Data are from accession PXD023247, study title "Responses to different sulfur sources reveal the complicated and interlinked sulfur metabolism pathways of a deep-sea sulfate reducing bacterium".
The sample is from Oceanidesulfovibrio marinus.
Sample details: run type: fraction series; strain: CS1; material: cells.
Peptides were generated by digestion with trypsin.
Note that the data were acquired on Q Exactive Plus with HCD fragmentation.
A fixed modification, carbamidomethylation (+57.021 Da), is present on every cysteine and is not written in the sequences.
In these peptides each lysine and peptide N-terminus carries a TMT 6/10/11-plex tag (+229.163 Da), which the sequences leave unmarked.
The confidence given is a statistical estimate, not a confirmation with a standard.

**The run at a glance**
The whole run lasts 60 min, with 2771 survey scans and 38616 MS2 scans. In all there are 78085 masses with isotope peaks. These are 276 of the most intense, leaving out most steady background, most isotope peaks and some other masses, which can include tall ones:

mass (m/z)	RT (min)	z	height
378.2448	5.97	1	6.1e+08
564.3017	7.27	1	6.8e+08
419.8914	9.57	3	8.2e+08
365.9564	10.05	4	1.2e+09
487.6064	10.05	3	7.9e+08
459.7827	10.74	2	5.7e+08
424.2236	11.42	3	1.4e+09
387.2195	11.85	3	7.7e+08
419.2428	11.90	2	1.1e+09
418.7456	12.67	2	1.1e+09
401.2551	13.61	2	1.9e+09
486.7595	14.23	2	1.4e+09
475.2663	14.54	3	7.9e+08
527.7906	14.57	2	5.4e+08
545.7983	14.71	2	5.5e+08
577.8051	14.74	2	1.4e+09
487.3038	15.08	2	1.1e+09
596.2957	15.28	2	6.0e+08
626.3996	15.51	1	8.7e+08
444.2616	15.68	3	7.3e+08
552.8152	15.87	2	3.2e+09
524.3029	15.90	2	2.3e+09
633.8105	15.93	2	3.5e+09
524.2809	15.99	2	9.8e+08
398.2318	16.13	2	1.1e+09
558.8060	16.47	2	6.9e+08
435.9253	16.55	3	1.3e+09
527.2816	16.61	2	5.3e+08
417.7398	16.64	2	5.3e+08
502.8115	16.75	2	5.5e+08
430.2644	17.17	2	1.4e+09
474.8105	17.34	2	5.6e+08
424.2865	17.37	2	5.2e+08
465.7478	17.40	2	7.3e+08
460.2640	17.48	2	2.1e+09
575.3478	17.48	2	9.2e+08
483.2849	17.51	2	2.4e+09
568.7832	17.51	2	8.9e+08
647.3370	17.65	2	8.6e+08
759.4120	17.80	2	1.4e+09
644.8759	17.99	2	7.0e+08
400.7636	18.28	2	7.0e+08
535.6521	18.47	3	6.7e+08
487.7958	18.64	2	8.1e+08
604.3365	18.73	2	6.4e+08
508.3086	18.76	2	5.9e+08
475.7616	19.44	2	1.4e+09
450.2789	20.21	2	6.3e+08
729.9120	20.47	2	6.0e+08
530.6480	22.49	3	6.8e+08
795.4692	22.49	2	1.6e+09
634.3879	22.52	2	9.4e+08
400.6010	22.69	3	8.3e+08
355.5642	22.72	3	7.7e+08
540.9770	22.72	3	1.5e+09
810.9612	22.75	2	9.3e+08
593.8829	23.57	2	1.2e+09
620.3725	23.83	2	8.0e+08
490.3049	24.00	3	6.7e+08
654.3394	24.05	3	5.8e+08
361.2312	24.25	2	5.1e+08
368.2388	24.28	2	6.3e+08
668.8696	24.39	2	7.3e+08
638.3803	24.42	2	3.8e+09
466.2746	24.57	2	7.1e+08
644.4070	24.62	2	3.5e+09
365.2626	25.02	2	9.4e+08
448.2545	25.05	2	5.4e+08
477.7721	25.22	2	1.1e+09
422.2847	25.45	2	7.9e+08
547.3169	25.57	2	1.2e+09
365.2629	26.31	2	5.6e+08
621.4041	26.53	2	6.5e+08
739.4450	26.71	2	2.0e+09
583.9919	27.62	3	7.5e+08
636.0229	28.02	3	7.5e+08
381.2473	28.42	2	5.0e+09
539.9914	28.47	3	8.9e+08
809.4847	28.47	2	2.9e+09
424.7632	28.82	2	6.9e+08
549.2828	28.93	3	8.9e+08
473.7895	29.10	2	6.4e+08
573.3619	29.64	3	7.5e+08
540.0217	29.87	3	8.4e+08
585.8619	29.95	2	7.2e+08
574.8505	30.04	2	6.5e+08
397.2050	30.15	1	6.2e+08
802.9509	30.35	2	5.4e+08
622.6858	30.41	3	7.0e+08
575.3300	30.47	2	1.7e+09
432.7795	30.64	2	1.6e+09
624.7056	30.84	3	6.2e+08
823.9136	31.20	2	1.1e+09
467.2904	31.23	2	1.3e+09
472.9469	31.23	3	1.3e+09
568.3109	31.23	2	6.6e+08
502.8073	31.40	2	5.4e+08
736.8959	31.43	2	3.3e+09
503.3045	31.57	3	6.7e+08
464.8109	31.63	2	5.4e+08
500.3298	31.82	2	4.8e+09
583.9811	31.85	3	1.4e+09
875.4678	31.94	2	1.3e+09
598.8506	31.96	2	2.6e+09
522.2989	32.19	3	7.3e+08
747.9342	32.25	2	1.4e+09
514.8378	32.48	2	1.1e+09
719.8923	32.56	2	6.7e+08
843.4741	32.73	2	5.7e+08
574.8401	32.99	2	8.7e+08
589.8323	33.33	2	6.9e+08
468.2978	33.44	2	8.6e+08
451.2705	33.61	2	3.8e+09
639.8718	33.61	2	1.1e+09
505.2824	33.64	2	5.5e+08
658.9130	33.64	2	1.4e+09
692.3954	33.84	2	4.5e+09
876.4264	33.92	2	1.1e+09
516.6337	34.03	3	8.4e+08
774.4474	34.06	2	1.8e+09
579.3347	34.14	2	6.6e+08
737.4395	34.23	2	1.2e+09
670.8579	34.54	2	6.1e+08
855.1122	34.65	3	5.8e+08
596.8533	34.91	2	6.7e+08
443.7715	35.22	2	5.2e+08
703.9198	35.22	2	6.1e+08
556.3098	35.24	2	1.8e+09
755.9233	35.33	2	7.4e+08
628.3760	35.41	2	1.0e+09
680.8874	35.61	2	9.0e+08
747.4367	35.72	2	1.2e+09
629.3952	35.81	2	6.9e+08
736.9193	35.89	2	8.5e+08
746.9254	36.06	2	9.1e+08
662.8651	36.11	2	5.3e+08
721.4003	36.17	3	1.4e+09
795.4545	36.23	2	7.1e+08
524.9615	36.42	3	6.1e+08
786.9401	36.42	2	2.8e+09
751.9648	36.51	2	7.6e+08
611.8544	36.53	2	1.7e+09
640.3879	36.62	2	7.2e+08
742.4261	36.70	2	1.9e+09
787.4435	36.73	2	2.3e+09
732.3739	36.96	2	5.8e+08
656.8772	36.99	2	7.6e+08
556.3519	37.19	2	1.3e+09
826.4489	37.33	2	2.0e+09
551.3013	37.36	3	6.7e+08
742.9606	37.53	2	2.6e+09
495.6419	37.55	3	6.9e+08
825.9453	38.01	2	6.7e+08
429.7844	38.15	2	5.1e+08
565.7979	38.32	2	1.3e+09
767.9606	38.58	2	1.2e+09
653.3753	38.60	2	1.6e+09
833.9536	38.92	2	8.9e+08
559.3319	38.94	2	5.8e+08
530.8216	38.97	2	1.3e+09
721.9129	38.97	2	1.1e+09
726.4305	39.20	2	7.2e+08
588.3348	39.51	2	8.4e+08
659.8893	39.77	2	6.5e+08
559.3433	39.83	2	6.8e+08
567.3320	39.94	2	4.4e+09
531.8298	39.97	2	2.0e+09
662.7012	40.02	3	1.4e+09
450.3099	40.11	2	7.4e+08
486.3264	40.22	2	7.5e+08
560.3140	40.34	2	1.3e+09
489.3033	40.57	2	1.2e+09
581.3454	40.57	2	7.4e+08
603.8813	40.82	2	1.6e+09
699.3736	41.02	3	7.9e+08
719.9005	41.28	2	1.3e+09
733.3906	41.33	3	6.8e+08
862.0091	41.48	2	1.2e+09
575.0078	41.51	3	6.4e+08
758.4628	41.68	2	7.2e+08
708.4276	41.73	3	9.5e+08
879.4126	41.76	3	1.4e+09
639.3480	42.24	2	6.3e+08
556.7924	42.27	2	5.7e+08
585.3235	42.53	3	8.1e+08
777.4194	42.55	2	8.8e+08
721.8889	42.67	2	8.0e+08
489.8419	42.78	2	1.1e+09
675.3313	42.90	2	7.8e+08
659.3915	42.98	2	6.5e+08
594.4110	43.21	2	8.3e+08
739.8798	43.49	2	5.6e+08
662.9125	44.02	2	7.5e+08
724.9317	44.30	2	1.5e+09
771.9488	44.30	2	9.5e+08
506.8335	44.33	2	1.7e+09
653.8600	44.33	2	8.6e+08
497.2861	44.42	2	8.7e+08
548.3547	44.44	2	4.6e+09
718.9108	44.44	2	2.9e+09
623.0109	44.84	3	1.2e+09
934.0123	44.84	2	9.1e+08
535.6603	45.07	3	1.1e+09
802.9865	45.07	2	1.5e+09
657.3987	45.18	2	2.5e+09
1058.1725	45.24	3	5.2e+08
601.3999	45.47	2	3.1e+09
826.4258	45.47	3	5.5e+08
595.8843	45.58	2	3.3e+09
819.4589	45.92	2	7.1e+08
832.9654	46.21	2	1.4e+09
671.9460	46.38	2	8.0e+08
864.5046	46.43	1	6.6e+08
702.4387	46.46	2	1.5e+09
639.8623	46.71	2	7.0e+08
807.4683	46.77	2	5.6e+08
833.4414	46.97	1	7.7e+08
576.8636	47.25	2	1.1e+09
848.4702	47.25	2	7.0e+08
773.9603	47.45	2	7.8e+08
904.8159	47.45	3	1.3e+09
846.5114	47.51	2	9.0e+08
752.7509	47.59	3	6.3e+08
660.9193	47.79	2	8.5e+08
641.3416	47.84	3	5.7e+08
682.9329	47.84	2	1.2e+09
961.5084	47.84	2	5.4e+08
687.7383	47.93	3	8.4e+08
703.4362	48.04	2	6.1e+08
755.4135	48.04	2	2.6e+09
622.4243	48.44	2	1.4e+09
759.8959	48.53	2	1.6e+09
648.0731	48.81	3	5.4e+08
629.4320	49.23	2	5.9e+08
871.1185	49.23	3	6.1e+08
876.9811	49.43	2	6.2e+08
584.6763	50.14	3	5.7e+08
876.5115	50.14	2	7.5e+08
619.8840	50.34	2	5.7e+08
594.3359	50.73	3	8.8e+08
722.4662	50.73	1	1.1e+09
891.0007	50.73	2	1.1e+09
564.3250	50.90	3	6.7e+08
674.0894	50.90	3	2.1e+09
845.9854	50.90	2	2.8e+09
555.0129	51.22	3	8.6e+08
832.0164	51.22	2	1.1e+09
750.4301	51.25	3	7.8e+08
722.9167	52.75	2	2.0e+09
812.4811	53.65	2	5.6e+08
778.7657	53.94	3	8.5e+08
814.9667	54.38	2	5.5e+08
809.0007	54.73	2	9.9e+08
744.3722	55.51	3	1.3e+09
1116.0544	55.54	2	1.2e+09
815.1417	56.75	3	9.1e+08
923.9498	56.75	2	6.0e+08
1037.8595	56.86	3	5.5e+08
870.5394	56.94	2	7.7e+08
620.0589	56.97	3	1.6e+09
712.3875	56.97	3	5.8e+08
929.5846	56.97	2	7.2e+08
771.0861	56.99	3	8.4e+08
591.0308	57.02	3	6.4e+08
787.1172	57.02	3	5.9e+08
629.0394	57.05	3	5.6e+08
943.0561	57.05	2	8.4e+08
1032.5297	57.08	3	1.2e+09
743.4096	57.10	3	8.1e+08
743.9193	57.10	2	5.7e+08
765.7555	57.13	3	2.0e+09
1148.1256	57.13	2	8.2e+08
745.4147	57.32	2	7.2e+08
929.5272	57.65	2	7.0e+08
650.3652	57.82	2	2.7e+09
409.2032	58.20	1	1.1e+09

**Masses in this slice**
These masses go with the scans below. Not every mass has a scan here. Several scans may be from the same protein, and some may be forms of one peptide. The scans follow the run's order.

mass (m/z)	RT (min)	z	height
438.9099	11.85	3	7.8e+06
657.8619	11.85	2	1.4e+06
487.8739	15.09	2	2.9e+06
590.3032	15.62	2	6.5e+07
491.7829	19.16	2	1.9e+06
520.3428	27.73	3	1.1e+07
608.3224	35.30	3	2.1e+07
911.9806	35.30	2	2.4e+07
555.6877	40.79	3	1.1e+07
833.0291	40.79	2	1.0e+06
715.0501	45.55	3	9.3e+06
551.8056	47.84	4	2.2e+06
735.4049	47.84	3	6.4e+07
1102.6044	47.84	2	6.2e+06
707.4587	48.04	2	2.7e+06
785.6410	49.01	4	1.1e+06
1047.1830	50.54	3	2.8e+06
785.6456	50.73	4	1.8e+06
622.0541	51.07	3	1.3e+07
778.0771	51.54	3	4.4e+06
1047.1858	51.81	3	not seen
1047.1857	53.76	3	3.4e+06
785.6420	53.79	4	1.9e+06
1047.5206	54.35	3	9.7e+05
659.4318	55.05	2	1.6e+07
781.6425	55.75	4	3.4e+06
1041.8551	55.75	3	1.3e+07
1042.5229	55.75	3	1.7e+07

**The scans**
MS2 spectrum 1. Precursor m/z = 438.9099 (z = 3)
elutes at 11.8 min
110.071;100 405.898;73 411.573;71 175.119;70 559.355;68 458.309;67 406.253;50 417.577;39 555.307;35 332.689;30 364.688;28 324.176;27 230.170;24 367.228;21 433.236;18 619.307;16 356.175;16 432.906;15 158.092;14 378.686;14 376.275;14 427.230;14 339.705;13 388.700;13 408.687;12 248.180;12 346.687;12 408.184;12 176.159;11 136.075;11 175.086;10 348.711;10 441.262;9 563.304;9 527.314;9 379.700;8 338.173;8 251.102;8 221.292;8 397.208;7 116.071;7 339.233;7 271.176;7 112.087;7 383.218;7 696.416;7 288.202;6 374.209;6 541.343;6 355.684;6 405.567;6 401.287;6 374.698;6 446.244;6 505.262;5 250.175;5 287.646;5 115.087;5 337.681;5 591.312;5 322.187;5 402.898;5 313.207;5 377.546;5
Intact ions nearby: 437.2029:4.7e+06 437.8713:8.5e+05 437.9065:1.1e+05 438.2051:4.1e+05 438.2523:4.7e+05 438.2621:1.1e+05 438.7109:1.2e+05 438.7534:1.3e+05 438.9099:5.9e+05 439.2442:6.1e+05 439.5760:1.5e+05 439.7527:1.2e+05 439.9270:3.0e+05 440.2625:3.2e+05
Ion assignments: y(1) 175.119 | y(2) 288.202 | y(3) 401.287 | y(4) 458.309 | y(5) 559.355 | y(6) 696.416 | y(6)^2 348.711 | b(2) 505.262 | b(3) 619.307 | b(4)^2 378.686 | y(1)-17 158.092 | y(2)-17 271.176 | y(5)-18 541.343 | y(6)-18^2 339.705 | b(2)-64 441.262 | b(3)-64 555.307 | a(3) 591.312 | precursor-64^3 417.577 | precursor-18^3 432.906 | precursor-17^3 433.236 | imm. H 110.071 | imm. R-17 112.087 | intact tag 230.170
Best candidate: M(ox)QNHTGLLR
How sure: 0.99
Close rivals: none
Protein: AarF/ABC1/UbiB kinase family protein (DQK91_09495, A0A6P1ZI11)

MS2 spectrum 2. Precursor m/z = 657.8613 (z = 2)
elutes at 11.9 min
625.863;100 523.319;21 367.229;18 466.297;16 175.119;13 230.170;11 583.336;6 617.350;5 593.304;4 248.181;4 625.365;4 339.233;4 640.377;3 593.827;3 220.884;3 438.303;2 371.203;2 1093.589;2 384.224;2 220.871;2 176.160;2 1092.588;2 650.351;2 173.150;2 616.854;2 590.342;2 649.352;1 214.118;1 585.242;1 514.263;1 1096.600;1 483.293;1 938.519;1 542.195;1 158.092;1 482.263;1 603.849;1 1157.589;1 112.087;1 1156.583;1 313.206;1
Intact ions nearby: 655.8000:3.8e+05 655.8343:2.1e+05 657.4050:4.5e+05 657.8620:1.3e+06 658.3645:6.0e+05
Ion assignments: y(1) 175.119 | y(8) 938.519 | b(7)^2 514.263 | y(1)-17 158.092 | precursor-64^2 625.863 | precursor-17^2 649.352 | imm. R-17 112.087 | intact tag 230.170
Best candidate: M(ox)QNHTGLLR
How sure: 0.90
Close rivals: none
Protein: AarF/ABC1/UbiB kinase family protein (DQK91_09495, A0A6P1ZI11)

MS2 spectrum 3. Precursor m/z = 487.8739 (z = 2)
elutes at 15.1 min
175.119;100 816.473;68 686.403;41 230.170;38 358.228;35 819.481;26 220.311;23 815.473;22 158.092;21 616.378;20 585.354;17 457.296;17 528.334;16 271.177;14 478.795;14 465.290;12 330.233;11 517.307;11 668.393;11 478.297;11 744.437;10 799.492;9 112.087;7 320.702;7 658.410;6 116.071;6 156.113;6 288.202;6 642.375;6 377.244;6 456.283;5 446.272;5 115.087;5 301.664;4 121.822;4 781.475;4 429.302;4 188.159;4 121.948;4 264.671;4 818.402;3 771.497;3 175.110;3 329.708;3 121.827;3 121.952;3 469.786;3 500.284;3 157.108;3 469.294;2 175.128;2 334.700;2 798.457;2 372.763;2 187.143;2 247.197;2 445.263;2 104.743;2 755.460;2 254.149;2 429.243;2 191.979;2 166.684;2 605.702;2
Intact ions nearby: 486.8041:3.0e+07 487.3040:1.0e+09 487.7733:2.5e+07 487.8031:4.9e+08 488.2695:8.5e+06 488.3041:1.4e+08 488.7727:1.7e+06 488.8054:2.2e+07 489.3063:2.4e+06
Ion assignments: none
Best candidate: no peptide assigned
A peptide near this m/z would explain some peaks: QVAGTLR, 2+, precursor 487.30. Ions: y(1) 175.119 | y(2) 288.202 | y(4) 446.272 | b(2) 457.296 | y(5) 517.307 | b(3) 528.334 | b(4) 585.354 | y(6) 616.378 | b(5) 686.403 | b(6) 799.492

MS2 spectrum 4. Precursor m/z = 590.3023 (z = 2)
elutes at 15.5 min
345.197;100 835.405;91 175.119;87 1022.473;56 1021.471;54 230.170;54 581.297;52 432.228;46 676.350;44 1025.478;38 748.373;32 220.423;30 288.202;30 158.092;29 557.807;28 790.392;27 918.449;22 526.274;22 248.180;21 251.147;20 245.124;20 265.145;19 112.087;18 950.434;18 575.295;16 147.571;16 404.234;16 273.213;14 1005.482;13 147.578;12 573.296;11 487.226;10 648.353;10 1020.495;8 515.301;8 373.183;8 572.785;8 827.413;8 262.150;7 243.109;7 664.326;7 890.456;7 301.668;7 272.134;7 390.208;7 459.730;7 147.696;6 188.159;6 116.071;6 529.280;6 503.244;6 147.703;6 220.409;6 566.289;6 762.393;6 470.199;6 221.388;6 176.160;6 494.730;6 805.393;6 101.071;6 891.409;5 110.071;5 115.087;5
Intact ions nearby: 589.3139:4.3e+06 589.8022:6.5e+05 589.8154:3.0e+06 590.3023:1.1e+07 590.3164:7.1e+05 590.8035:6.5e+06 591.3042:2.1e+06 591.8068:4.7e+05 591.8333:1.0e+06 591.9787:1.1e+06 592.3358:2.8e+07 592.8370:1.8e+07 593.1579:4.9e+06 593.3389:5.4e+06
Ion assignments: y(1) 175.119 | y(2) 262.150 | y(3) 390.208 | y(6) 748.373 | y(7) 835.405 | b(1) 345.197 | b(2) 432.228 | b(3) 529.280 | b(4) 676.350 | b(5) 790.392 | b(6) 918.449 | b(7) 1005.482 | y(1)-17 158.092 | y(2)-17 245.124 | y(3)-17 373.183 | y(4)-17 487.226 | a(2) 404.234 | a(4) 648.353 | a(5) 762.393 | a(6) 890.456 | precursor-18^2 581.297 | internal NQ 243.109 | imm. Q 101.071 | imm. R-17 112.087 | intact tag 230.170
Best candidate: DSPFNQSR
How sure: 0.99
Close rivals: none
Protein: AAA family ATPase (DQK91_01660, A0A6P1ZLI4)

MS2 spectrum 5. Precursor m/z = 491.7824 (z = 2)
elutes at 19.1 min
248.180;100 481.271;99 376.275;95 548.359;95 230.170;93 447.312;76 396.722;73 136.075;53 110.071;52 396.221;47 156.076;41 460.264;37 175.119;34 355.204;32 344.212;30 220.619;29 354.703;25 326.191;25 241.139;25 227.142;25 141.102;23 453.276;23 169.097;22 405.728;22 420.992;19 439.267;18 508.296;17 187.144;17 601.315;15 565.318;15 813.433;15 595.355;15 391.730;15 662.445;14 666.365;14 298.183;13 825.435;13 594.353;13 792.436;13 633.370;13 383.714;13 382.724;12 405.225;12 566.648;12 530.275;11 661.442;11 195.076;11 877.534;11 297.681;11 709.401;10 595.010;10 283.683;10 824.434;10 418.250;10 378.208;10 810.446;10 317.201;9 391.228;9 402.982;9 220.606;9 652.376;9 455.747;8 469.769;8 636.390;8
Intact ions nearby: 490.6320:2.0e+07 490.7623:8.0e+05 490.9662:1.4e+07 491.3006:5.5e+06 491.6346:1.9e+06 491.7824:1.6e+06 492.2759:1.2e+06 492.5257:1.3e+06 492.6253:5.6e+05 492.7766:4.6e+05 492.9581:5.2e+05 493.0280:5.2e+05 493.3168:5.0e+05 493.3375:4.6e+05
Ion assignments: none
Best candidate: not identified

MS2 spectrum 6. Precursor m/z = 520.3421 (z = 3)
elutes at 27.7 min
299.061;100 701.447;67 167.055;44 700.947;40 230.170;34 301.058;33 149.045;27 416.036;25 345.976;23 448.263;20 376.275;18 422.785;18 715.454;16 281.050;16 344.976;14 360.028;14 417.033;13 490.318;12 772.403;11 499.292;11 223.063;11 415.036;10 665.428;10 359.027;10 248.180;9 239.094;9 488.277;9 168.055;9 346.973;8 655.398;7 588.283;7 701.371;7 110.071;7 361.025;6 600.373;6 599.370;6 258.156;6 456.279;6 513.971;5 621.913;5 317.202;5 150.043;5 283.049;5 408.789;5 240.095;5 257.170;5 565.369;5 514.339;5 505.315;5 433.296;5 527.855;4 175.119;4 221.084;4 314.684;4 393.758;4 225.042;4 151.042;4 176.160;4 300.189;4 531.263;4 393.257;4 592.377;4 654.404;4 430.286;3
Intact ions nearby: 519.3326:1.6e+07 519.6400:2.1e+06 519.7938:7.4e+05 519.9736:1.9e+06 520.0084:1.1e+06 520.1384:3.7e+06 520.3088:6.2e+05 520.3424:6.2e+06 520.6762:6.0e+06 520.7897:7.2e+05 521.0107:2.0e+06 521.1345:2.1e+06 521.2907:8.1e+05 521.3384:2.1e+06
Ion assignments: y(1) 376.275 | y(2) 505.315 | y(4) 715.454 | y(6)^2 565.369 | y(7)^2 621.913 | b(1) 317.202 | b(2) 430.286 | b(4)^2 422.785 | b(6)^2 527.855 | b(7)^2 592.377 | precursor-18^3 514.339 | intact tag 230.170
Best candidate: SLGKPLEK
How sure: 0.90
Close rivals: none
Protein: AarF/ABC1/UbiB kinase family protein (DQK91_09495, A0A6P1ZI11)

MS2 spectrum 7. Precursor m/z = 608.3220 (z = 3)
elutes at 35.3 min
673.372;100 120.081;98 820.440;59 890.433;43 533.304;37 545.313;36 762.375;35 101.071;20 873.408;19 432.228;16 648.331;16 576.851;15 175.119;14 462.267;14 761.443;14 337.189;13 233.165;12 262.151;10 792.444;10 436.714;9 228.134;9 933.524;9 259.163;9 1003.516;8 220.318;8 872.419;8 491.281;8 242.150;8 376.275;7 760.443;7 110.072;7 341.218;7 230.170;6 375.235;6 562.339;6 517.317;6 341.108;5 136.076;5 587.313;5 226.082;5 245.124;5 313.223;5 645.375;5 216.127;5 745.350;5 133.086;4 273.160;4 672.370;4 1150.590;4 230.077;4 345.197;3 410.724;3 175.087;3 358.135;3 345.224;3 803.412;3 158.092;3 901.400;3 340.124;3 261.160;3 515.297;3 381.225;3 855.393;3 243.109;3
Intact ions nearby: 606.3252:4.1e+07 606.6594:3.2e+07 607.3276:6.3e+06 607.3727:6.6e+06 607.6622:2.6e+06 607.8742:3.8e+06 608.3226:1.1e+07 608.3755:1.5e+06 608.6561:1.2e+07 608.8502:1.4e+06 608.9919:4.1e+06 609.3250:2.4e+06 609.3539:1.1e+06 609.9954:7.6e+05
Ion assignments: y(1) 175.119 | y(2) 262.151 | y(3) 375.235 | y(4) 462.267 | y(5) 533.304 | y(6) 648.331 | y(7) 762.375 | y(8) 890.433 | y(9) 1003.516 | y(10) 1150.590 | b(1) 345.197 | b(2) 432.228 | b(3) 545.313 | b(4) 673.372 | b(5) 820.440 | b(6) 933.524 | y(1)-17 158.092 | y(2)-17 245.124 | y(5)-18 515.297 | y(7)-17 745.350 | y(8)-18 872.419 | y(8)-17 873.408 | y(8)-18^2 436.714 | b(5)-17 803.412 | a(3) 517.317 | a(4) 645.375 | a(5) 792.444 | internal ND 230.077 | internal FI-28 233.165 | internal IQ 242.150 | internal QN 243.109 | internal FI 261.160 | internal QND 358.135 | imm. Q 101.071 | imm. F 120.081 | intact tag 230.170
Best candidate: DSIQFIQNDASISR
How sure: 0.99
Close rivals: none
Protein: Phosphate starvation-inducible protein PhoH (DQK91_19915, A0A6P1ZCR4)

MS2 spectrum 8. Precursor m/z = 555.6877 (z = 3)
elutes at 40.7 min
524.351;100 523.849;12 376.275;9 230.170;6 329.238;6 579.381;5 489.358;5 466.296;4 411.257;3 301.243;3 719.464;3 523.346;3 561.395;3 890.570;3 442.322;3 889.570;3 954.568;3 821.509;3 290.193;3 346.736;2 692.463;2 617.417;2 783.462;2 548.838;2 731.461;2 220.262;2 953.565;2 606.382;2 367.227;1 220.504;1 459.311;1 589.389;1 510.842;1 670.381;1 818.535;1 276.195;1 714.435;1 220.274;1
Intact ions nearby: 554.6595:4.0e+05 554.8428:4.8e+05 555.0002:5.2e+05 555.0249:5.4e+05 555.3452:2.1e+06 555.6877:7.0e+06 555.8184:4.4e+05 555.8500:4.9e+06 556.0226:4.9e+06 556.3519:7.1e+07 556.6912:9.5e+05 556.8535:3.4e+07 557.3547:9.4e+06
Ion assignments: y(1) 376.275 | y(2) 489.358 | y(3) 617.417 | y(4) 731.461 | b(1) 367.227 | b(2) 466.296 | b(3) 579.381 | b(3)^2 290.193 | b(4) 692.463 | b(4)^2 346.736 | b(5) 821.509 | b(5)^2 411.257 | y(4)-17 714.435 | intact tag 230.170
Best candidate: HVLIELNQLK
How sure: 0.99
Close rivals: none
Protein: Phosphate starvation-inducible protein PhoH (DQK91_19915, A0A6P1ZCR4)

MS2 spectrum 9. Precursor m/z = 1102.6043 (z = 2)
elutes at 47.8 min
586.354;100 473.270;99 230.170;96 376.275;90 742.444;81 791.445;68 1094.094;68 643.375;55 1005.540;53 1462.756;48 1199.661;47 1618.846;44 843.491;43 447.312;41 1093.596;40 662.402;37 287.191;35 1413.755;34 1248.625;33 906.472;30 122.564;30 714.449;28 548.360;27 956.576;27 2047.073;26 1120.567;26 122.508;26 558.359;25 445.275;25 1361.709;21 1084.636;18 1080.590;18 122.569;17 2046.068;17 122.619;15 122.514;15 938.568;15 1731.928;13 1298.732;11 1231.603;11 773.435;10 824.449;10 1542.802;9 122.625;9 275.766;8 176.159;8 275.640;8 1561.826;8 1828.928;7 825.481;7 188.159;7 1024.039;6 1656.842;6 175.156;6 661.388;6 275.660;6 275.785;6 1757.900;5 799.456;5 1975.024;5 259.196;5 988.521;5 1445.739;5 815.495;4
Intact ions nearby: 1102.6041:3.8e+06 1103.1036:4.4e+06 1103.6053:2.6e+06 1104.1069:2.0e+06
Ion assignments: y(1) 376.275 | y(2) 447.312 | y(3) 548.360 | y(4) 662.402 | y(5) 791.445 | y(6) 906.472 | y(7) 1005.540 | y(8) 1120.567 | y(9) 1248.625 | y(10) 1361.709 | y(11) 1462.756 | y(12) 1561.826 | y(13) 1618.846 | y(14) 1731.928 | b(1) 287.191 | b(2) 473.270 | b(3) 586.354 | b(4) 643.375 | b(5) 742.444 | b(6) 843.491 | b(7) 956.576 | b(8) 1084.636 | b(9) 1199.661 | b(10) 1298.732 | b(11) 1413.755 | b(12) 1542.802 | b(13) 1656.842 | b(14) 1757.900 | b(15) 1828.928 | y(5)-18 773.435 | y(7)-17 988.521 | y(9)-17 1231.603 | y(11)-17 1445.739 | b(6)-18 825.481 | b(7)-18 938.568 | a(1) 259.196 | a(2) 445.275 | a(3) 558.359 | a(5) 714.449 | a(6) 815.495 | precursor-18^2 1093.596 | precursor-17^2 1094.094 | intact tag 230.170
Best candidate: GWIGVTIQDVDENTAK
How sure: 0.99
Close rivals: none
Protein: Probable periplasmic serine endoprotease DegP-like (DQK91_06545, A0A6P1ZJX4)

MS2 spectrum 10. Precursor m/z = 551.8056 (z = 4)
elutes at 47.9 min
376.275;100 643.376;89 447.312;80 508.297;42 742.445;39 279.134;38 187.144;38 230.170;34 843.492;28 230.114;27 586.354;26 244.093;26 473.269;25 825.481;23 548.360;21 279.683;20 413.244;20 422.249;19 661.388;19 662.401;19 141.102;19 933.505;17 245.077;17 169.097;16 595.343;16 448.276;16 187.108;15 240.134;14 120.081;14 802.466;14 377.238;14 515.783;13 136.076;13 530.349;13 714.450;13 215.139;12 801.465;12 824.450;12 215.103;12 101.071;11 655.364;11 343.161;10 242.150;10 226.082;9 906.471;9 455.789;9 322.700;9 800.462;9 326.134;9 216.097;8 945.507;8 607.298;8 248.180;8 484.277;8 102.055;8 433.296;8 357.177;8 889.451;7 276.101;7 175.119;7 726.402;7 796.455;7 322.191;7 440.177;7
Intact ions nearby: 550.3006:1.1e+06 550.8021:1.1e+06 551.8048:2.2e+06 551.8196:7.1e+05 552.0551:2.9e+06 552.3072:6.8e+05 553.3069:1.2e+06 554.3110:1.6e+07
Same neutral mass as scan 9, in a different charge state and at about the same time. Recurring here: that scan's b(4), b(5), b(6), y(1), y(2), y(3), y(4) and y(6).
Ion assignments: y(1) 376.275 | y(2) 447.312 | y(3) 548.360 | y(4) 662.401 | y(6) 906.471 | b(2) 473.269 | b(3) 586.354 | b(4) 643.376 | b(5) 742.445 | b(6) 843.492 | y(3)-18 530.349 | y(4)-18^2 322.700 | y(6)-17 889.451 | b(6)-18 825.481 | a(5) 714.450 | internal DV-28 187.108 | internal TI-28 187.144 | internal DV 215.103 | internal TI 215.139 | internal NT 216.097 | internal IQ 242.150 | internal QD 244.093 | internal DE 245.077 | internal QDV 343.161 | internal IQD 357.177 | imm. Q 101.071 | imm. E 102.055 | intact tag 230.170
Best candidate: GWIGVTIQDVDENTAK
How sure: 0.99
Close rivals: none
Protein: Probable periplasmic serine endoprotease DegP-like (DQK91_06545, A0A6P1ZJX4)

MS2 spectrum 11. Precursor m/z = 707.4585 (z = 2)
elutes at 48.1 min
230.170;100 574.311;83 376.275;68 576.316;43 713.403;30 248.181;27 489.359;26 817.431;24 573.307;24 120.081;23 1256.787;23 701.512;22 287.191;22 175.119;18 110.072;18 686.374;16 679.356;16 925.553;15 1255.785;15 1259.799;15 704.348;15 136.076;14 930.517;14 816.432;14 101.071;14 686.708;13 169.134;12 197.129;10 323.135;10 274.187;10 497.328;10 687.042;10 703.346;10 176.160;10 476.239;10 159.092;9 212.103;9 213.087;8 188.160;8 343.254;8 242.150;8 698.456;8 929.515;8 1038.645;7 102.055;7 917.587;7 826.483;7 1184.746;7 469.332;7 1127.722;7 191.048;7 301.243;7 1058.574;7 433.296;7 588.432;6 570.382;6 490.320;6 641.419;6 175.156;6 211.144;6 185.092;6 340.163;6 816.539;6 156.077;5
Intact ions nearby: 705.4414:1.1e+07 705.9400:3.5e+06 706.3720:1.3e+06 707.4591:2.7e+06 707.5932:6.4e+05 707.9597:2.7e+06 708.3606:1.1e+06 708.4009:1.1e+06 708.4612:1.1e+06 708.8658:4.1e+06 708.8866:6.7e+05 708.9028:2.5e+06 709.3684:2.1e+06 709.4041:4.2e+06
Ion assignments: y(1) 376.275 | y(2) 489.359 | y(3) 588.432 | y(4) 701.512 | y(5) 816.539 | y(6) 917.587 | y(8) 1127.722 | b(1) 287.191 | b(3) 497.328 | b(5) 713.403 | b(6) 826.483 | b(7) 925.553 | b(8) 1038.645 | a(3) 469.332 | precursor-18^2 698.456 | intact tag 230.170
Best candidate: GPITDLVLK
How sure: 0.99
Close rivals: none
Protein: Phosphate starvation-inducible protein PhoH (DQK91_19915, A0A6P1ZCR4)

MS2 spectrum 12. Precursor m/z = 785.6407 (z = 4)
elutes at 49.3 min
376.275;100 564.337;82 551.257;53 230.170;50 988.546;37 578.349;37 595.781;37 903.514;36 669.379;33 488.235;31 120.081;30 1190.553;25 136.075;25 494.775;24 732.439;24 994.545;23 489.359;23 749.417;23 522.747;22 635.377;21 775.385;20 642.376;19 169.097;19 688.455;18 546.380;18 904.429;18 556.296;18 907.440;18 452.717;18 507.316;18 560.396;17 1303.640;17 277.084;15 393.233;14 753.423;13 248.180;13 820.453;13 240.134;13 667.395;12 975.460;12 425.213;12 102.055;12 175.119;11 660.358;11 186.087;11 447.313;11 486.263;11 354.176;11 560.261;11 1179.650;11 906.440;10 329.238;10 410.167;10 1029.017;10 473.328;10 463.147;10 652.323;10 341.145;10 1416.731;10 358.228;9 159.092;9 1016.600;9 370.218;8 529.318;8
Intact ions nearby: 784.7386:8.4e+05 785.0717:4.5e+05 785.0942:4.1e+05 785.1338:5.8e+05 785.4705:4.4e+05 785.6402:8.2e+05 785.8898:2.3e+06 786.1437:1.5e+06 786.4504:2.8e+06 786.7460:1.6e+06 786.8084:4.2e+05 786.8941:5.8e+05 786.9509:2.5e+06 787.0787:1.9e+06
Ion assignments: y(1) 376.275 | y(2) 507.316 | y(3) 564.337 | y(4) 635.377 | y(5) 749.417 | y(6) 820.453 | y(8) 988.546 | y(8)^2 494.775 | y(11)^2 652.323 | b(3) 529.318 | b(4) 660.358 | b(5) 775.385 | b(6) 904.429 | b(7) 975.460 | b(10) 1190.553 | b(11) 1303.640 | b(12) 1416.731 | y(8)-17^2 486.263 | internal PAA 240.134 | internal PAAN 354.176 | internal PAANA 425.213 | internal M(ox)EGE 463.147 | imm. E 102.055 | intact tag 230.170
Best candidate: ALDMDEASGALISSVM(ox)EGEPAANAGMK
How sure: 0.99
Close rivals: none
Protein: Probable periplasmic serine endoprotease DegP-like (DQK91_06545, A0A6P1ZJX4)

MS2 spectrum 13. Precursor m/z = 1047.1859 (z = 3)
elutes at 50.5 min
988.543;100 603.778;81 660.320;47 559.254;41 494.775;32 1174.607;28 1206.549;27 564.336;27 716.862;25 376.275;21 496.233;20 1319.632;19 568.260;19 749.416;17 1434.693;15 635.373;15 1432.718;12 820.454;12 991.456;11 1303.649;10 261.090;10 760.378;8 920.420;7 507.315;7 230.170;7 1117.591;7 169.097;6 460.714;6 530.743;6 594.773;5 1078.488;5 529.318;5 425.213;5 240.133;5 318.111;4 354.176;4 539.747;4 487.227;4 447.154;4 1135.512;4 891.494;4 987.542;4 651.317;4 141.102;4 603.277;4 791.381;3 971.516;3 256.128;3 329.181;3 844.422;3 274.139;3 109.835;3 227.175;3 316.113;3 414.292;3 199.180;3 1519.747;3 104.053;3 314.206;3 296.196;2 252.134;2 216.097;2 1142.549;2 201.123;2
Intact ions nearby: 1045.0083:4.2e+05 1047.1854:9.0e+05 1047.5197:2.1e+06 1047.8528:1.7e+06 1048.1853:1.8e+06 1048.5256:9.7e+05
Same neutral mass as scan 12, in a different charge state. A modification may sit on another residue here, which would move the fragments between the two sites. The peaks in common include scan 12's y(1), y(2), y(3), y(4), y(5), y(6), y(8) and y(8)^2.
Ion assignments: y(1) 376.275 | y(2) 507.315 | y(3) 564.336 | y(4) 635.373 | y(5) 749.416 | y(6) 820.454 | y(7) 891.494 | y(8) 988.543 | y(8)^2 494.775 | y(9) 1117.591 | y(10) 1174.607 | y(11) 1303.649 | y(12) 1434.693 | b(2) 414.292 | b(3) 529.318 | b(5) 791.381 | b(6) 920.420 | b(7) 991.456 | b(8) 1078.488 | b(9) 1135.512 | b(10) 1206.549 | b(11) 1319.632 | b(12) 1432.718 | b(13) 1519.747 | y(8)-17 971.516 | b(10)-64 1142.549 | internal PA-28 141.102 | internal PA 169.097 | internal LI-28 199.180 | internal IS 201.123 | internal ASG 216.097 | internal LI 227.175 | internal PAA 240.133 | internal SSV-18 256.128 | internal ME 261.090 | internal SSV 274.139 | internal LIS-18 296.196 | internal LIS 314.206 | internal DEA 316.113 | internal MEG 318.111 | internal SGAL 329.181 | internal PAAN 354.176 | internal PAANA 425.213 | internal MEGE 447.154 | imm. M 104.053 | intact tag 230.170
Best candidate: ALDM(ox)DEASGALISSVMEGEPAANAGMK
How sure: 0.99
Close rivals: none
Protein: Probable periplasmic serine endoprotease DegP-like (DQK91_06545, A0A6P1ZJX4)

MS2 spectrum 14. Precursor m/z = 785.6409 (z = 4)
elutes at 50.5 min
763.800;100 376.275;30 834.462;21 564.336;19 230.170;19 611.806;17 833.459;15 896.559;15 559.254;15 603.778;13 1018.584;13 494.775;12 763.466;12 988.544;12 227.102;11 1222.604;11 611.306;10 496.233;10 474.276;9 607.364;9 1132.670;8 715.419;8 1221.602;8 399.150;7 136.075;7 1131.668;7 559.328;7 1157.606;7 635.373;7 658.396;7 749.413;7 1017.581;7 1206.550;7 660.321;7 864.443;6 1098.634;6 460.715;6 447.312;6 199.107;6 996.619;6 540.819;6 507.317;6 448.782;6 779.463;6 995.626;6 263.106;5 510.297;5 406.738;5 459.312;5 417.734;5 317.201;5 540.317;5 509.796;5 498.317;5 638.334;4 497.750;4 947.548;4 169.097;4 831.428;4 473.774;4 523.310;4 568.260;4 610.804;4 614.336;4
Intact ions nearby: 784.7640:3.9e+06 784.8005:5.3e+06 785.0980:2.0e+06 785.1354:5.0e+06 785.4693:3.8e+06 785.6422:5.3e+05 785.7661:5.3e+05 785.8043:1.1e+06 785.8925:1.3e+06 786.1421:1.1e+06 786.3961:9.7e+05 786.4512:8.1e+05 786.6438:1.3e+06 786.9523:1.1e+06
The same precursor as scan 12. A modification may sit on another residue here, which would move the fragments between the two sites. The peaks in common include that scan's y(1), y(2), y(3), y(4), y(5), y(8) and y(8)^2.
Ion assignments: y(1) 376.275 | y(2) 507.317 | y(3) 564.336 | y(4) 635.373 | y(5) 749.413 | y(8) 988.544 | y(8)^2 494.775 | b(10) 1206.550 | intact tag 230.170
Best candidate: ALDM(ox)DEASGALISSVMEGEPAANAGMK
How sure: 0.90
Close rivals: none
Protein: Probable periplasmic serine endoprotease DegP-like (DQK91_06545, A0A6P1ZJX4)

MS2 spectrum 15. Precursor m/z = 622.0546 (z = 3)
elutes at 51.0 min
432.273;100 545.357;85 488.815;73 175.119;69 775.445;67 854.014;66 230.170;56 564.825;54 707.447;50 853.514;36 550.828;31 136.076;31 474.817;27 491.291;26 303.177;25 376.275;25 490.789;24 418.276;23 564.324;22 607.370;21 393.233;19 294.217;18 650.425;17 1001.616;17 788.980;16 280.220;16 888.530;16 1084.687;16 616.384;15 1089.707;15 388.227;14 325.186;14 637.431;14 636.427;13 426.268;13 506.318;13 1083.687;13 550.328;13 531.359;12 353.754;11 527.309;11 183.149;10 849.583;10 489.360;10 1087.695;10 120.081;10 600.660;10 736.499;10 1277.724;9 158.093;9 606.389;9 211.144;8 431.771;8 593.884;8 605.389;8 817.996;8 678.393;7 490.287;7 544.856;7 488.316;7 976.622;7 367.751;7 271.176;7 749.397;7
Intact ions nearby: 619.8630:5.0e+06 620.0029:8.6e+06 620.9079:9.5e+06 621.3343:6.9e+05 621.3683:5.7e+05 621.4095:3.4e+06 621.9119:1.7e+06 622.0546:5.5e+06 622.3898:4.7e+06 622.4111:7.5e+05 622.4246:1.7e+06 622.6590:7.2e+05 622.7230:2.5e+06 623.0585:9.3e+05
Ion assignments: y(1) 175.119 | y(5) 678.393 | y(6) 775.445 | y(6)^2 388.227 | y(7) 888.530 | y(8) 1001.616 | y(10) 1277.724 | b(1)^2 294.217 | b(2)^2 367.751 | b(3)^2 432.273 | b(4) 976.622 | b(4)^2 488.815 | b(5) 1089.707 | b(5)^2 545.357 | b(6)^2 593.884 | b(7)^2 650.425 | b(8)^2 707.447 | b(9)^2 788.980 | y(1)-17 158.093 | y(2)-17 271.176 | precursor-17^3 616.384 | internal LP-28 183.149 | internal LP 211.144 | internal PLN 325.186 | imm. F 120.081 | imm. Y 136.076 | intact tag 230.170
Best candidate: KFEILPLNYIR
How sure: 0.99
Close rivals: none
Protein: Phosphate starvation-inducible protein PhoH (DQK91_19915, A0A6P1ZCR4)

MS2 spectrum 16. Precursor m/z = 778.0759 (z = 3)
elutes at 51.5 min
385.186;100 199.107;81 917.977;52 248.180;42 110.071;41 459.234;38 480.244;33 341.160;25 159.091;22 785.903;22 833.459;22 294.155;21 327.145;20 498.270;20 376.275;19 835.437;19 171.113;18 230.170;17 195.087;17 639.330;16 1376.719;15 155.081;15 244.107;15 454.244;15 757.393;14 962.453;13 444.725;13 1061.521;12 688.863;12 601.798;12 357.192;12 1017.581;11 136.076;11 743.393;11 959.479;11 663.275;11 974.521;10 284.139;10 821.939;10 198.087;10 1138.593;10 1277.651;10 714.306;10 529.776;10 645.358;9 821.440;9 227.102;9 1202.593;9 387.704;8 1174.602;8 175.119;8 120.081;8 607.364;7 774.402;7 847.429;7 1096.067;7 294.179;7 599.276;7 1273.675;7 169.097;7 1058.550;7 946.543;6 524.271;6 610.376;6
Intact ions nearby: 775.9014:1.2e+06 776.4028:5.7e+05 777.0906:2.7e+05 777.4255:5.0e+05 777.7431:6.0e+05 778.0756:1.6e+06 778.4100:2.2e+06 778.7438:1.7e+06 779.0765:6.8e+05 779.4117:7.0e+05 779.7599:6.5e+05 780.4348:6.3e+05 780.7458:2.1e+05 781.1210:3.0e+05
Ion assignments: y(1) 175.119 | y(7) 847.429 | y(8) 962.453 | y(9) 1061.521 | y(10) 1174.602 | y(11) 1273.675 | b(4) 645.358 | b(5) 774.402 | b(7) 959.479 | b(8) 1058.550 | intact tag 230.170
Best candidate: GMNIENAVVIVDETQNLSR via the M+1 peak
How sure: 0.90
Close rivals: none
Protein: Phosphate starvation-inducible protein PhoH (DQK91_19915, A0A6P1ZCR4)

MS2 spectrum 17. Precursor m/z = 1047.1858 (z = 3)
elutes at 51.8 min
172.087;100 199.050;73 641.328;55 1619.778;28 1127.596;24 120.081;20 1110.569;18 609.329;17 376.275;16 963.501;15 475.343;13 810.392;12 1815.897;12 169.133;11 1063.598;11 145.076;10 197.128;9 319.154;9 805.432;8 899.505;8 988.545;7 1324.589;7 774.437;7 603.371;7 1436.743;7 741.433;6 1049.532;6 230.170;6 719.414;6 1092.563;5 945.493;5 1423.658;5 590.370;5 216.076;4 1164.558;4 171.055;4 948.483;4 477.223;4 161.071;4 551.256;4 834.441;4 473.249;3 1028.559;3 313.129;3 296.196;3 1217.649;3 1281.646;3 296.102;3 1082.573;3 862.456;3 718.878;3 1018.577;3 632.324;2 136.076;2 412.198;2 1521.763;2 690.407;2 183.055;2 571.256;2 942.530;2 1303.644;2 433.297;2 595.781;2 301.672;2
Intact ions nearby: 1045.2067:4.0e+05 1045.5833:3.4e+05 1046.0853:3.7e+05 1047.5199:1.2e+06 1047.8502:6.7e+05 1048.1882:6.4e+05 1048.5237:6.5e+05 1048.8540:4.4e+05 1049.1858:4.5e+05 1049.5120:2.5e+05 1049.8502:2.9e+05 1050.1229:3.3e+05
Ion assignments: y(1) 376.275 | y(8) 988.545 | b(11) 1303.644 | y(14)-17 1619.778 | y(14)-17^2 810.392 | intact tag 230.170
Best candidate: ALDMDEASGALISSVM(ox)EGEPAANAGMK
How sure: 0.50
Close rivals: ALDM(ox)DEASGALISSVMEGEPAANAGMK (0.10)
These differ only in where the modification sits.
Protein: Probable periplasmic serine endoprotease DegP-like (DQK91_06545, A0A6P1ZJX4), if the peptide is right

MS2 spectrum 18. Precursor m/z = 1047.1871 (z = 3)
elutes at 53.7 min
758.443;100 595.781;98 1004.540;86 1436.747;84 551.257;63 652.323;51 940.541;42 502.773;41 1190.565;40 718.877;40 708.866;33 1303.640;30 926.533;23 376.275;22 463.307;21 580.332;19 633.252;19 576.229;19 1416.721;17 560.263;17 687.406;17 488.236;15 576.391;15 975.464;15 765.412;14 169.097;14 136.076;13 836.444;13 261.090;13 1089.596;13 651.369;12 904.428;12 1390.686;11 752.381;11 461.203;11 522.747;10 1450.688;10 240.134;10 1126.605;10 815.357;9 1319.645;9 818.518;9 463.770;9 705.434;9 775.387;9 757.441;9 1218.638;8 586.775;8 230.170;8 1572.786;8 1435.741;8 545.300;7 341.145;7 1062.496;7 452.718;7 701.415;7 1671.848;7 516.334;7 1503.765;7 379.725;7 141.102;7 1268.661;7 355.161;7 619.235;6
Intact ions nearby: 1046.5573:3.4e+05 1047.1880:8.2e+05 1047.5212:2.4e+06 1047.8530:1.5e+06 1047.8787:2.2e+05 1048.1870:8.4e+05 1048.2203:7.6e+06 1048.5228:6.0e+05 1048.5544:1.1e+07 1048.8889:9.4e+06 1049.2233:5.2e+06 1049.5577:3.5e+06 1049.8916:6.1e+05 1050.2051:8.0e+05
Same neutral mass as scan 12, at another charge, but 4 min later. A modification may sit on another residue here, which would move the fragments between the two sites. Recurring here: scan 12's b(5), b(6), b(7), b(10), b(11), b(12) and y(1).
Ion assignments: y(1) 376.275 | y(3) 580.332 | y(4) 651.369 | y(5) 765.412 | y(6) 836.444 | y(8) 1004.540 | y(8)^2 502.773 | y(11) 1319.645 | y(12) 1450.688 | b(5) 775.387 | b(6) 904.428 | b(7) 975.464 | b(8) 1062.496 | b(10) 1190.565 | b(11) 1303.640 | b(12) 1416.721 | b(13) 1503.765 | y(3)-64 516.334 | y(5)-64 701.415 | y(8)-64 940.541 | y(10)-64 1126.605 | b(14)-18 1572.786 | b(15)-18 1671.848 | internal PAA 240.134 | internal GEPA 355.161 | intact tag 230.170
Best candidate: ALDMDEASGALISSVMEGEPAANAGM(ox)K
How sure: 0.99
Close rivals: none
Protein: Probable periplasmic serine endoprotease DegP-like (DQK91_06545, A0A6P1ZJX4)

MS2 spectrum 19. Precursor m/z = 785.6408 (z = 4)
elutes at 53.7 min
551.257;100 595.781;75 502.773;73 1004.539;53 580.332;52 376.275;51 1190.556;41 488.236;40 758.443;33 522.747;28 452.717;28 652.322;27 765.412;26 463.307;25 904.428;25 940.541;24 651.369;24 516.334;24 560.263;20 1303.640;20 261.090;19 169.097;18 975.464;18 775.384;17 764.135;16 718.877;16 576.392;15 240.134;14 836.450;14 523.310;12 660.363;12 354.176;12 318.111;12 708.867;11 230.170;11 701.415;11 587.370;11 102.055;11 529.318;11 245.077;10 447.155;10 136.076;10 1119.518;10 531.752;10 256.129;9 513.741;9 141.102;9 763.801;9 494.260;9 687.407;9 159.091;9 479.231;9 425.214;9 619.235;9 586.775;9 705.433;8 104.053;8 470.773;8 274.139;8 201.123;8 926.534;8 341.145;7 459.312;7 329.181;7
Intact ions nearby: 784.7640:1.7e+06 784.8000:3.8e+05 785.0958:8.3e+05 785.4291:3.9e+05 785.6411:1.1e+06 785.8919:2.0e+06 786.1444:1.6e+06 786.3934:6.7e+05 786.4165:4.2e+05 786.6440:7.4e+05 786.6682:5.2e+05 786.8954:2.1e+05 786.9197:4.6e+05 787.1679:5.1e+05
Same precursor as scan 12, but 4 min later. A modification may sit on another residue here, which would move the fragments between the two sites. Shared peaks include that scan's b(3), b(4), b(5), b(6), b(7), b(10), b(11) and y(1).
Ion assignments: y(1) 376.275 | y(2) 523.310 | y(3) 580.332 | y(4) 651.369 | y(5) 765.412 | y(6) 836.450 | y(8) 1004.539 | y(8)^2 502.773 | b(3) 529.318 | b(4) 660.363 | b(5) 775.384 | b(6) 904.428 | b(7) 975.464 | b(9) 1119.518 | b(10) 1190.556 | b(11) 1303.640 | y(2)-64 459.312 | y(3)-64 516.334 | y(4)-64 587.370 | y(5)-64 701.415 | y(8)-64 940.541 | y(8)-64^2 470.773 | y(8)-17^2 494.260 | internal PAA 240.134 | internal SSV-18 256.129 | internal SSV 274.139 | internal MEG 318.111 | internal SGAL 329.181 | internal PAAN 354.176 | internal PAANA 425.214 | internal MDEA 447.155 | imm. E 102.055 | imm. M 104.053 | intact tag 230.170
Best candidate: ALDMDEASGALISSVMEGEPAANAGM(ox)K
How sure: 0.99
Close rivals: none
Protein: Probable periplasmic serine endoprotease DegP-like (DQK91_06545, A0A6P1ZJX4)

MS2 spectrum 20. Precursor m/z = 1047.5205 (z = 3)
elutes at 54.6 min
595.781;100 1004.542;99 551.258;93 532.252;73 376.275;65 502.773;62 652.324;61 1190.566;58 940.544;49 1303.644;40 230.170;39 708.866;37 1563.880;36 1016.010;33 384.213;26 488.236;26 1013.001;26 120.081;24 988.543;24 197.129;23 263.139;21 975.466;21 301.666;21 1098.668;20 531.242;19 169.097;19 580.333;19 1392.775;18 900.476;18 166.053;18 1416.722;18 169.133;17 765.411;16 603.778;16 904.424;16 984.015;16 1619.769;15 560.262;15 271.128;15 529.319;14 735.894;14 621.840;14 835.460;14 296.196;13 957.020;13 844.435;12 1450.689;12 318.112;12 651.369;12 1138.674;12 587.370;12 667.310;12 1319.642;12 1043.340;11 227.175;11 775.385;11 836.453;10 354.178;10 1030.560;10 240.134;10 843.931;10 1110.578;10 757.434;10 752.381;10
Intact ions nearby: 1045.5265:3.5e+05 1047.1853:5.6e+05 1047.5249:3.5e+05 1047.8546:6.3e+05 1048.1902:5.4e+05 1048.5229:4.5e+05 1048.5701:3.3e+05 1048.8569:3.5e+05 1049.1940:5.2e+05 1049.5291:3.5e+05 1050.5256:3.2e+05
Ion assignments: y(1) 376.275 | y(3) 580.333 | y(4) 651.369 | y(5) 765.411 | y(6) 836.453 | y(8) 1004.542 | y(8)^2 502.773 | y(11) 1319.642 | y(12) 1450.689 | b(3) 529.319 | b(5) 775.385 | b(6) 904.424 | b(7) 975.466 | b(10) 1190.566 | b(11) 1303.644 | b(12) 1416.722 | y(4)-64 587.370 | y(8)-64 940.544 | y(14)-17 1619.769 | internal PAA 240.134 | internal MEG 318.112 | internal PAAN 354.178 | intact tag 230.170
Best candidate: ALDMDEASGALISSVMEGEPAANAGM(ox)K via the M+1 peak
How sure: 0.99
Close rivals: none
Protein: Probable periplasmic serine endoprotease DegP-like (DQK91_06545, A0A6P1ZJX4)

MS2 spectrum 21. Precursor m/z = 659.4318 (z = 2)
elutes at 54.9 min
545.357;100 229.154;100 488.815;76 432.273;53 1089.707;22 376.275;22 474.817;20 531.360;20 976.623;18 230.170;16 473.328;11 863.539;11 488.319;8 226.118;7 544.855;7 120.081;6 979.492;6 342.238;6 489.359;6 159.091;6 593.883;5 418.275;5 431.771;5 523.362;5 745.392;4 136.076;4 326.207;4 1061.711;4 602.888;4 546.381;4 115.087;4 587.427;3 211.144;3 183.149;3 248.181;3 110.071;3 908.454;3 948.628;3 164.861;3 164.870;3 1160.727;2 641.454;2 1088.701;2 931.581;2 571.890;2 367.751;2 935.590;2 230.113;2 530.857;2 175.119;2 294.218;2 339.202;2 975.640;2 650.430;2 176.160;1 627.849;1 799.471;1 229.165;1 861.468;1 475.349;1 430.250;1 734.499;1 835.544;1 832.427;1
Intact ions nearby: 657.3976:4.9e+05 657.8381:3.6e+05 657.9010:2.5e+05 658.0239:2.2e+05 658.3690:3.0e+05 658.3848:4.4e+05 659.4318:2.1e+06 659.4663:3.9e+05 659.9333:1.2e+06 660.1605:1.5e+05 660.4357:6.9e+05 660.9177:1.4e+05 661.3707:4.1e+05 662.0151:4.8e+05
Compared with scan 15, the neutral mass is about 546.29 Da lighter. The peaks in common include scan 15's b(4), b(4)^2, b(5), b(5)^2 and b(6)^2. Moved by the same mass: that scan's y(6) to 229.154 (y(2) here), y(7) to 342.238 (y(3) here).
Ion assignments: y(2) 229.154 | y(3) 342.238 | b(1) 587.427 | b(2) 734.499 | b(3) 863.539 | b(4) 976.623 | b(4)^2 488.815 | b(5) 1089.707 | b(5)^2 545.357 | b(6)^2 593.883 | y(2)-18 211.144 | a(3) 835.544 | a(4) 948.628 | a(5) 1061.711 | precursor-18^2 650.430 | imm. F 120.081 | intact tag 230.170
Best candidate: KFEILPL
How sure: 0.99
Close rivals: none
Protein: Phosphate starvation-inducible protein PhoH (DQK91_19915, A0A6P1ZCR4)

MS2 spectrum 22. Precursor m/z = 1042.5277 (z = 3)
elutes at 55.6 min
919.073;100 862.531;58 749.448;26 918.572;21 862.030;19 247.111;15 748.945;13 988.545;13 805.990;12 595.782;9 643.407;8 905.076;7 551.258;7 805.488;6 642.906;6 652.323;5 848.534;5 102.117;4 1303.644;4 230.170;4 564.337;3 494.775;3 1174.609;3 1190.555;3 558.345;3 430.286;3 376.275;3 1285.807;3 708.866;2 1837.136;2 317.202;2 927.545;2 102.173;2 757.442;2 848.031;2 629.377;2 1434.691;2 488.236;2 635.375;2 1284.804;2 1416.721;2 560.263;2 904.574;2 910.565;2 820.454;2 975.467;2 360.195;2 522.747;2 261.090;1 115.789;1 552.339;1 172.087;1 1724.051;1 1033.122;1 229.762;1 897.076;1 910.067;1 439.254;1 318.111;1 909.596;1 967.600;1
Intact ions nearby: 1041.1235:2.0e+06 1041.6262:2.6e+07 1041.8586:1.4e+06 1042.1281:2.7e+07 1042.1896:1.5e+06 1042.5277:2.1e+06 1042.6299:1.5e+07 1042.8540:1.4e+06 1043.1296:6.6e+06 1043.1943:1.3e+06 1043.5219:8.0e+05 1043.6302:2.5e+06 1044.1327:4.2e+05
Ion assignments: y(1) 376.275 | y(3) 564.337 | y(4) 635.375 | y(6) 820.454 | y(8) 988.545 | y(8)^2 494.775 | y(10) 1174.609 | y(11)^2 652.323 | y(12) 1434.691 | b(7) 975.467 | b(10) 1190.555 | b(11) 1303.644 | b(12) 1416.721 | intact tag 230.170
Best candidate: ALDMDEASGALISSVMEGEPAANAGMK via the M+2 peak
How sure: 0.90
Close rivals: none
Protein: Probable periplasmic serine endoprotease DegP-like (DQK91_06545, A0A6P1ZJX4)

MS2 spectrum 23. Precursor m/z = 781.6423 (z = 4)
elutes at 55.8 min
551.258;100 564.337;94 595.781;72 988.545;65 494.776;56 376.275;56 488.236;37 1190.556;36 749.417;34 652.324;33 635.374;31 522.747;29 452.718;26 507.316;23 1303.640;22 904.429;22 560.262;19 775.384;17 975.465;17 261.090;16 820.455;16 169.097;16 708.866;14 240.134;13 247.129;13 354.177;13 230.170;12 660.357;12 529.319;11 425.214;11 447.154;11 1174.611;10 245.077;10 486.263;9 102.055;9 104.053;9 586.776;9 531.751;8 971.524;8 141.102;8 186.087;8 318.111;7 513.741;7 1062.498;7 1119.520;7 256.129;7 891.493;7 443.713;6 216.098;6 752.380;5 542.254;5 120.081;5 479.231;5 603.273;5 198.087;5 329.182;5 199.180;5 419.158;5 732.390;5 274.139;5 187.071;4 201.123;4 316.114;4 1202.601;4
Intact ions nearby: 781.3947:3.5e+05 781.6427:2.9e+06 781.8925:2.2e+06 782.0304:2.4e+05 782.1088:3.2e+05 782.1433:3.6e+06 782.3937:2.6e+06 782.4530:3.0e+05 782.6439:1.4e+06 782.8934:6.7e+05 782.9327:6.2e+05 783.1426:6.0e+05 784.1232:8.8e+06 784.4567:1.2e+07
Relative to scan 12, the neutral mass is about 15.99 Da lighter. The peaks in common include that scan's y(2), y(3), y(4), y(5), y(6), y(8), y(8)^2 and y(11)^2.
Ion assignments: y(1) 376.275 | y(2) 507.316 | y(3) 564.337 | y(4) 635.374 | y(5) 749.417 | y(6) 820.455 | y(7) 891.493 | y(8) 988.545 | y(8)^2 494.776 | y(10) 1174.611 | y(11)^2 652.324 | b(3) 529.319 | b(4) 660.357 | b(5) 775.384 | b(6) 904.429 | b(7) 975.465 | b(8) 1062.498 | b(9) 1119.520 | b(10) 1190.556 | b(11) 1303.640 | y(5)-17 732.390 | y(8)-17 971.524 | y(8)-17^2 486.263 | internal PA-28 141.102 | internal PA 169.097 | internal AN 186.087 | internal EG 187.071 | internal ASG-18 198.087 | internal IS 201.123 | internal ASG 216.098 | internal PAA 240.134 | internal DE 245.077 | internal SSV-18 256.129 | internal ME 261.090 | internal SSV 274.139 | internal DEA 316.114 | internal MEG 318.111 | internal SGAL 329.182 | internal PAAN 354.177 | internal PAANA 425.214 | internal MDEA 447.154 | imm. E 102.055 | imm. M 104.053 | intact tag 230.170
Best candidate: ALDMDEASGALISSVMEGEPAANAGMK
How sure: 0.99
Close rivals: none
Protein: Probable periplasmic serine endoprotease DegP-like (DQK91_06545, A0A6P1ZJX4)

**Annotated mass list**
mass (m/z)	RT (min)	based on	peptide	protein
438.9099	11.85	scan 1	M(ox)QNHTGLLR	AarF/ABC1/UbiB kinase family protein (A0A6P1ZI11)
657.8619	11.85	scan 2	M(ox)QNHTGLLR	AarF/ABC1/UbiB kinase family protein (A0A6P1ZI11)
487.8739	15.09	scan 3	no label	-
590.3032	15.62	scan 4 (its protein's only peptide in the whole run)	DSPFNQSR	AAA family ATPase (A0A6P1ZLI4) (rests on one peptide)
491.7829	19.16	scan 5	no label	-
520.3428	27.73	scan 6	SLGKPLEK	AarF/ABC1/UbiB kinase family protein (A0A6P1ZI11)
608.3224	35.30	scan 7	DSIQFIQNDASISR	Phosphate starvation-inducible protein PhoH (A0A6P1ZCR4)
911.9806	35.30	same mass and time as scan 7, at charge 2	DSIQFIQNDASISR	Phosphate starvation-inducible protein PhoH (A0A6P1ZCR4)
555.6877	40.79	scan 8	HVLIELNQLK	Phosphate starvation-inducible protein PhoH (A0A6P1ZCR4)
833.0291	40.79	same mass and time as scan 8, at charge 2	HVLIELNQLK	Phosphate starvation-inducible protein PhoH (A0A6P1ZCR4)
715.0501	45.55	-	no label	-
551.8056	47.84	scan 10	GWIGVTIQDVDENTAK	Probable periplasmic serine endoprotease DegP-like (A0A6P1ZJX4)
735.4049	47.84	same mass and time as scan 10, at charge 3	GWIGVTIQDVDENTAK	Probable periplasmic serine endoprotease DegP-like (A0A6P1ZJX4)
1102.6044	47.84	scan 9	GWIGVTIQDVDENTAK	Probable periplasmic serine endoprotease DegP-like (A0A6P1ZJX4)
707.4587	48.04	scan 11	GPITDLVLK	Phosphate starvation-inducible protein PhoH (A0A6P1ZCR4)
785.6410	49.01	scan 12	ALDMDEASGALISSVM(ox)EGEPAANAGMK	Probable periplasmic serine endoprotease DegP-like (A0A6P1ZJX4)
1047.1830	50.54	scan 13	ALDM(ox)DEASGALISSVMEGEPAANAGMK	Probable periplasmic serine endoprotease DegP-like (A0A6P1ZJX4)
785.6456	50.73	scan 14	ALDM(ox)DEASGALISSVMEGEPAANAGMK	Probable periplasmic serine endoprotease DegP-like (A0A6P1ZJX4)
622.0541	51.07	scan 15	KFEILPLNYIR	Phosphate starvation-inducible protein PhoH (A0A6P1ZCR4)
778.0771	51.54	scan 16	GMNIENAVVIVDETQNLSR via the M+1 peak	Phosphate starvation-inducible protein PhoH (A0A6P1ZCR4)
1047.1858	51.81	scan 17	ALDMDEASGALISSVM(ox)EGEPAANAGMK (only a guess)	Probable periplasmic serine endoprotease DegP-like (A0A6P1ZJX4), if the peptide is right
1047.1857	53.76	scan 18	ALDMDEASGALISSVMEGEPAANAGM(ox)K	Probable periplasmic serine endoprotease DegP-like (A0A6P1ZJX4)
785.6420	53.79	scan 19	ALDMDEASGALISSVMEGEPAANAGM(ox)K	Probable periplasmic serine endoprotease DegP-like (A0A6P1ZJX4)
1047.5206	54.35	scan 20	ALDMDEASGALISSVMEGEPAANAGM(ox)K via the M+1 peak	Probable periplasmic serine endoprotease DegP-like (A0A6P1ZJX4)
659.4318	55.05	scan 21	KFEILPL	Phosphate starvation-inducible protein PhoH (A0A6P1ZCR4)
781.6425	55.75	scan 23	ALDMDEASGALISSVMEGEPAANAGMK	Probable periplasmic serine endoprotease DegP-like (A0A6P1ZJX4)
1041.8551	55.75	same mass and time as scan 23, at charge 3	ALDMDEASGALISSVMEGEPAANAGMK	Probable periplasmic serine endoprotease DegP-like (A0A6P1ZJX4)
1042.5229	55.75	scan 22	ALDMDEASGALISSVMEGEPAANAGMK via the M+2 peak	Probable periplasmic serine endoprotease DegP-like (A0A6P1ZJX4)

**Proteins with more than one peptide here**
- Scans 1, 2 and 6: 2 peptides of AarF/ABC1/UbiB kinase family protein (DQK91_09495, A0A6P1ZI11). These scans cover residues 1-9 and 120-127 of its 559 residues.
- Scans 7, 8, 11, 15, 16 and 21: 6 peptides of Phosphate starvation-inducible protein PhoH (DQK91_19915, A0A6P1ZCR4). These scans cover residues 36-45, 66-79, 294-323 and 385-393 of its 396 residues.
- Scans 9, 10, 12, 13, 14, 18, 19, 20, 22 and 23: 2 peptides of Probable periplasmic serine endoprotease DegP-like (DQK91_06545, A0A6P1ZJX4). These scans cover residues 284-326 of its 495 residues. Scan 17 may belong here too.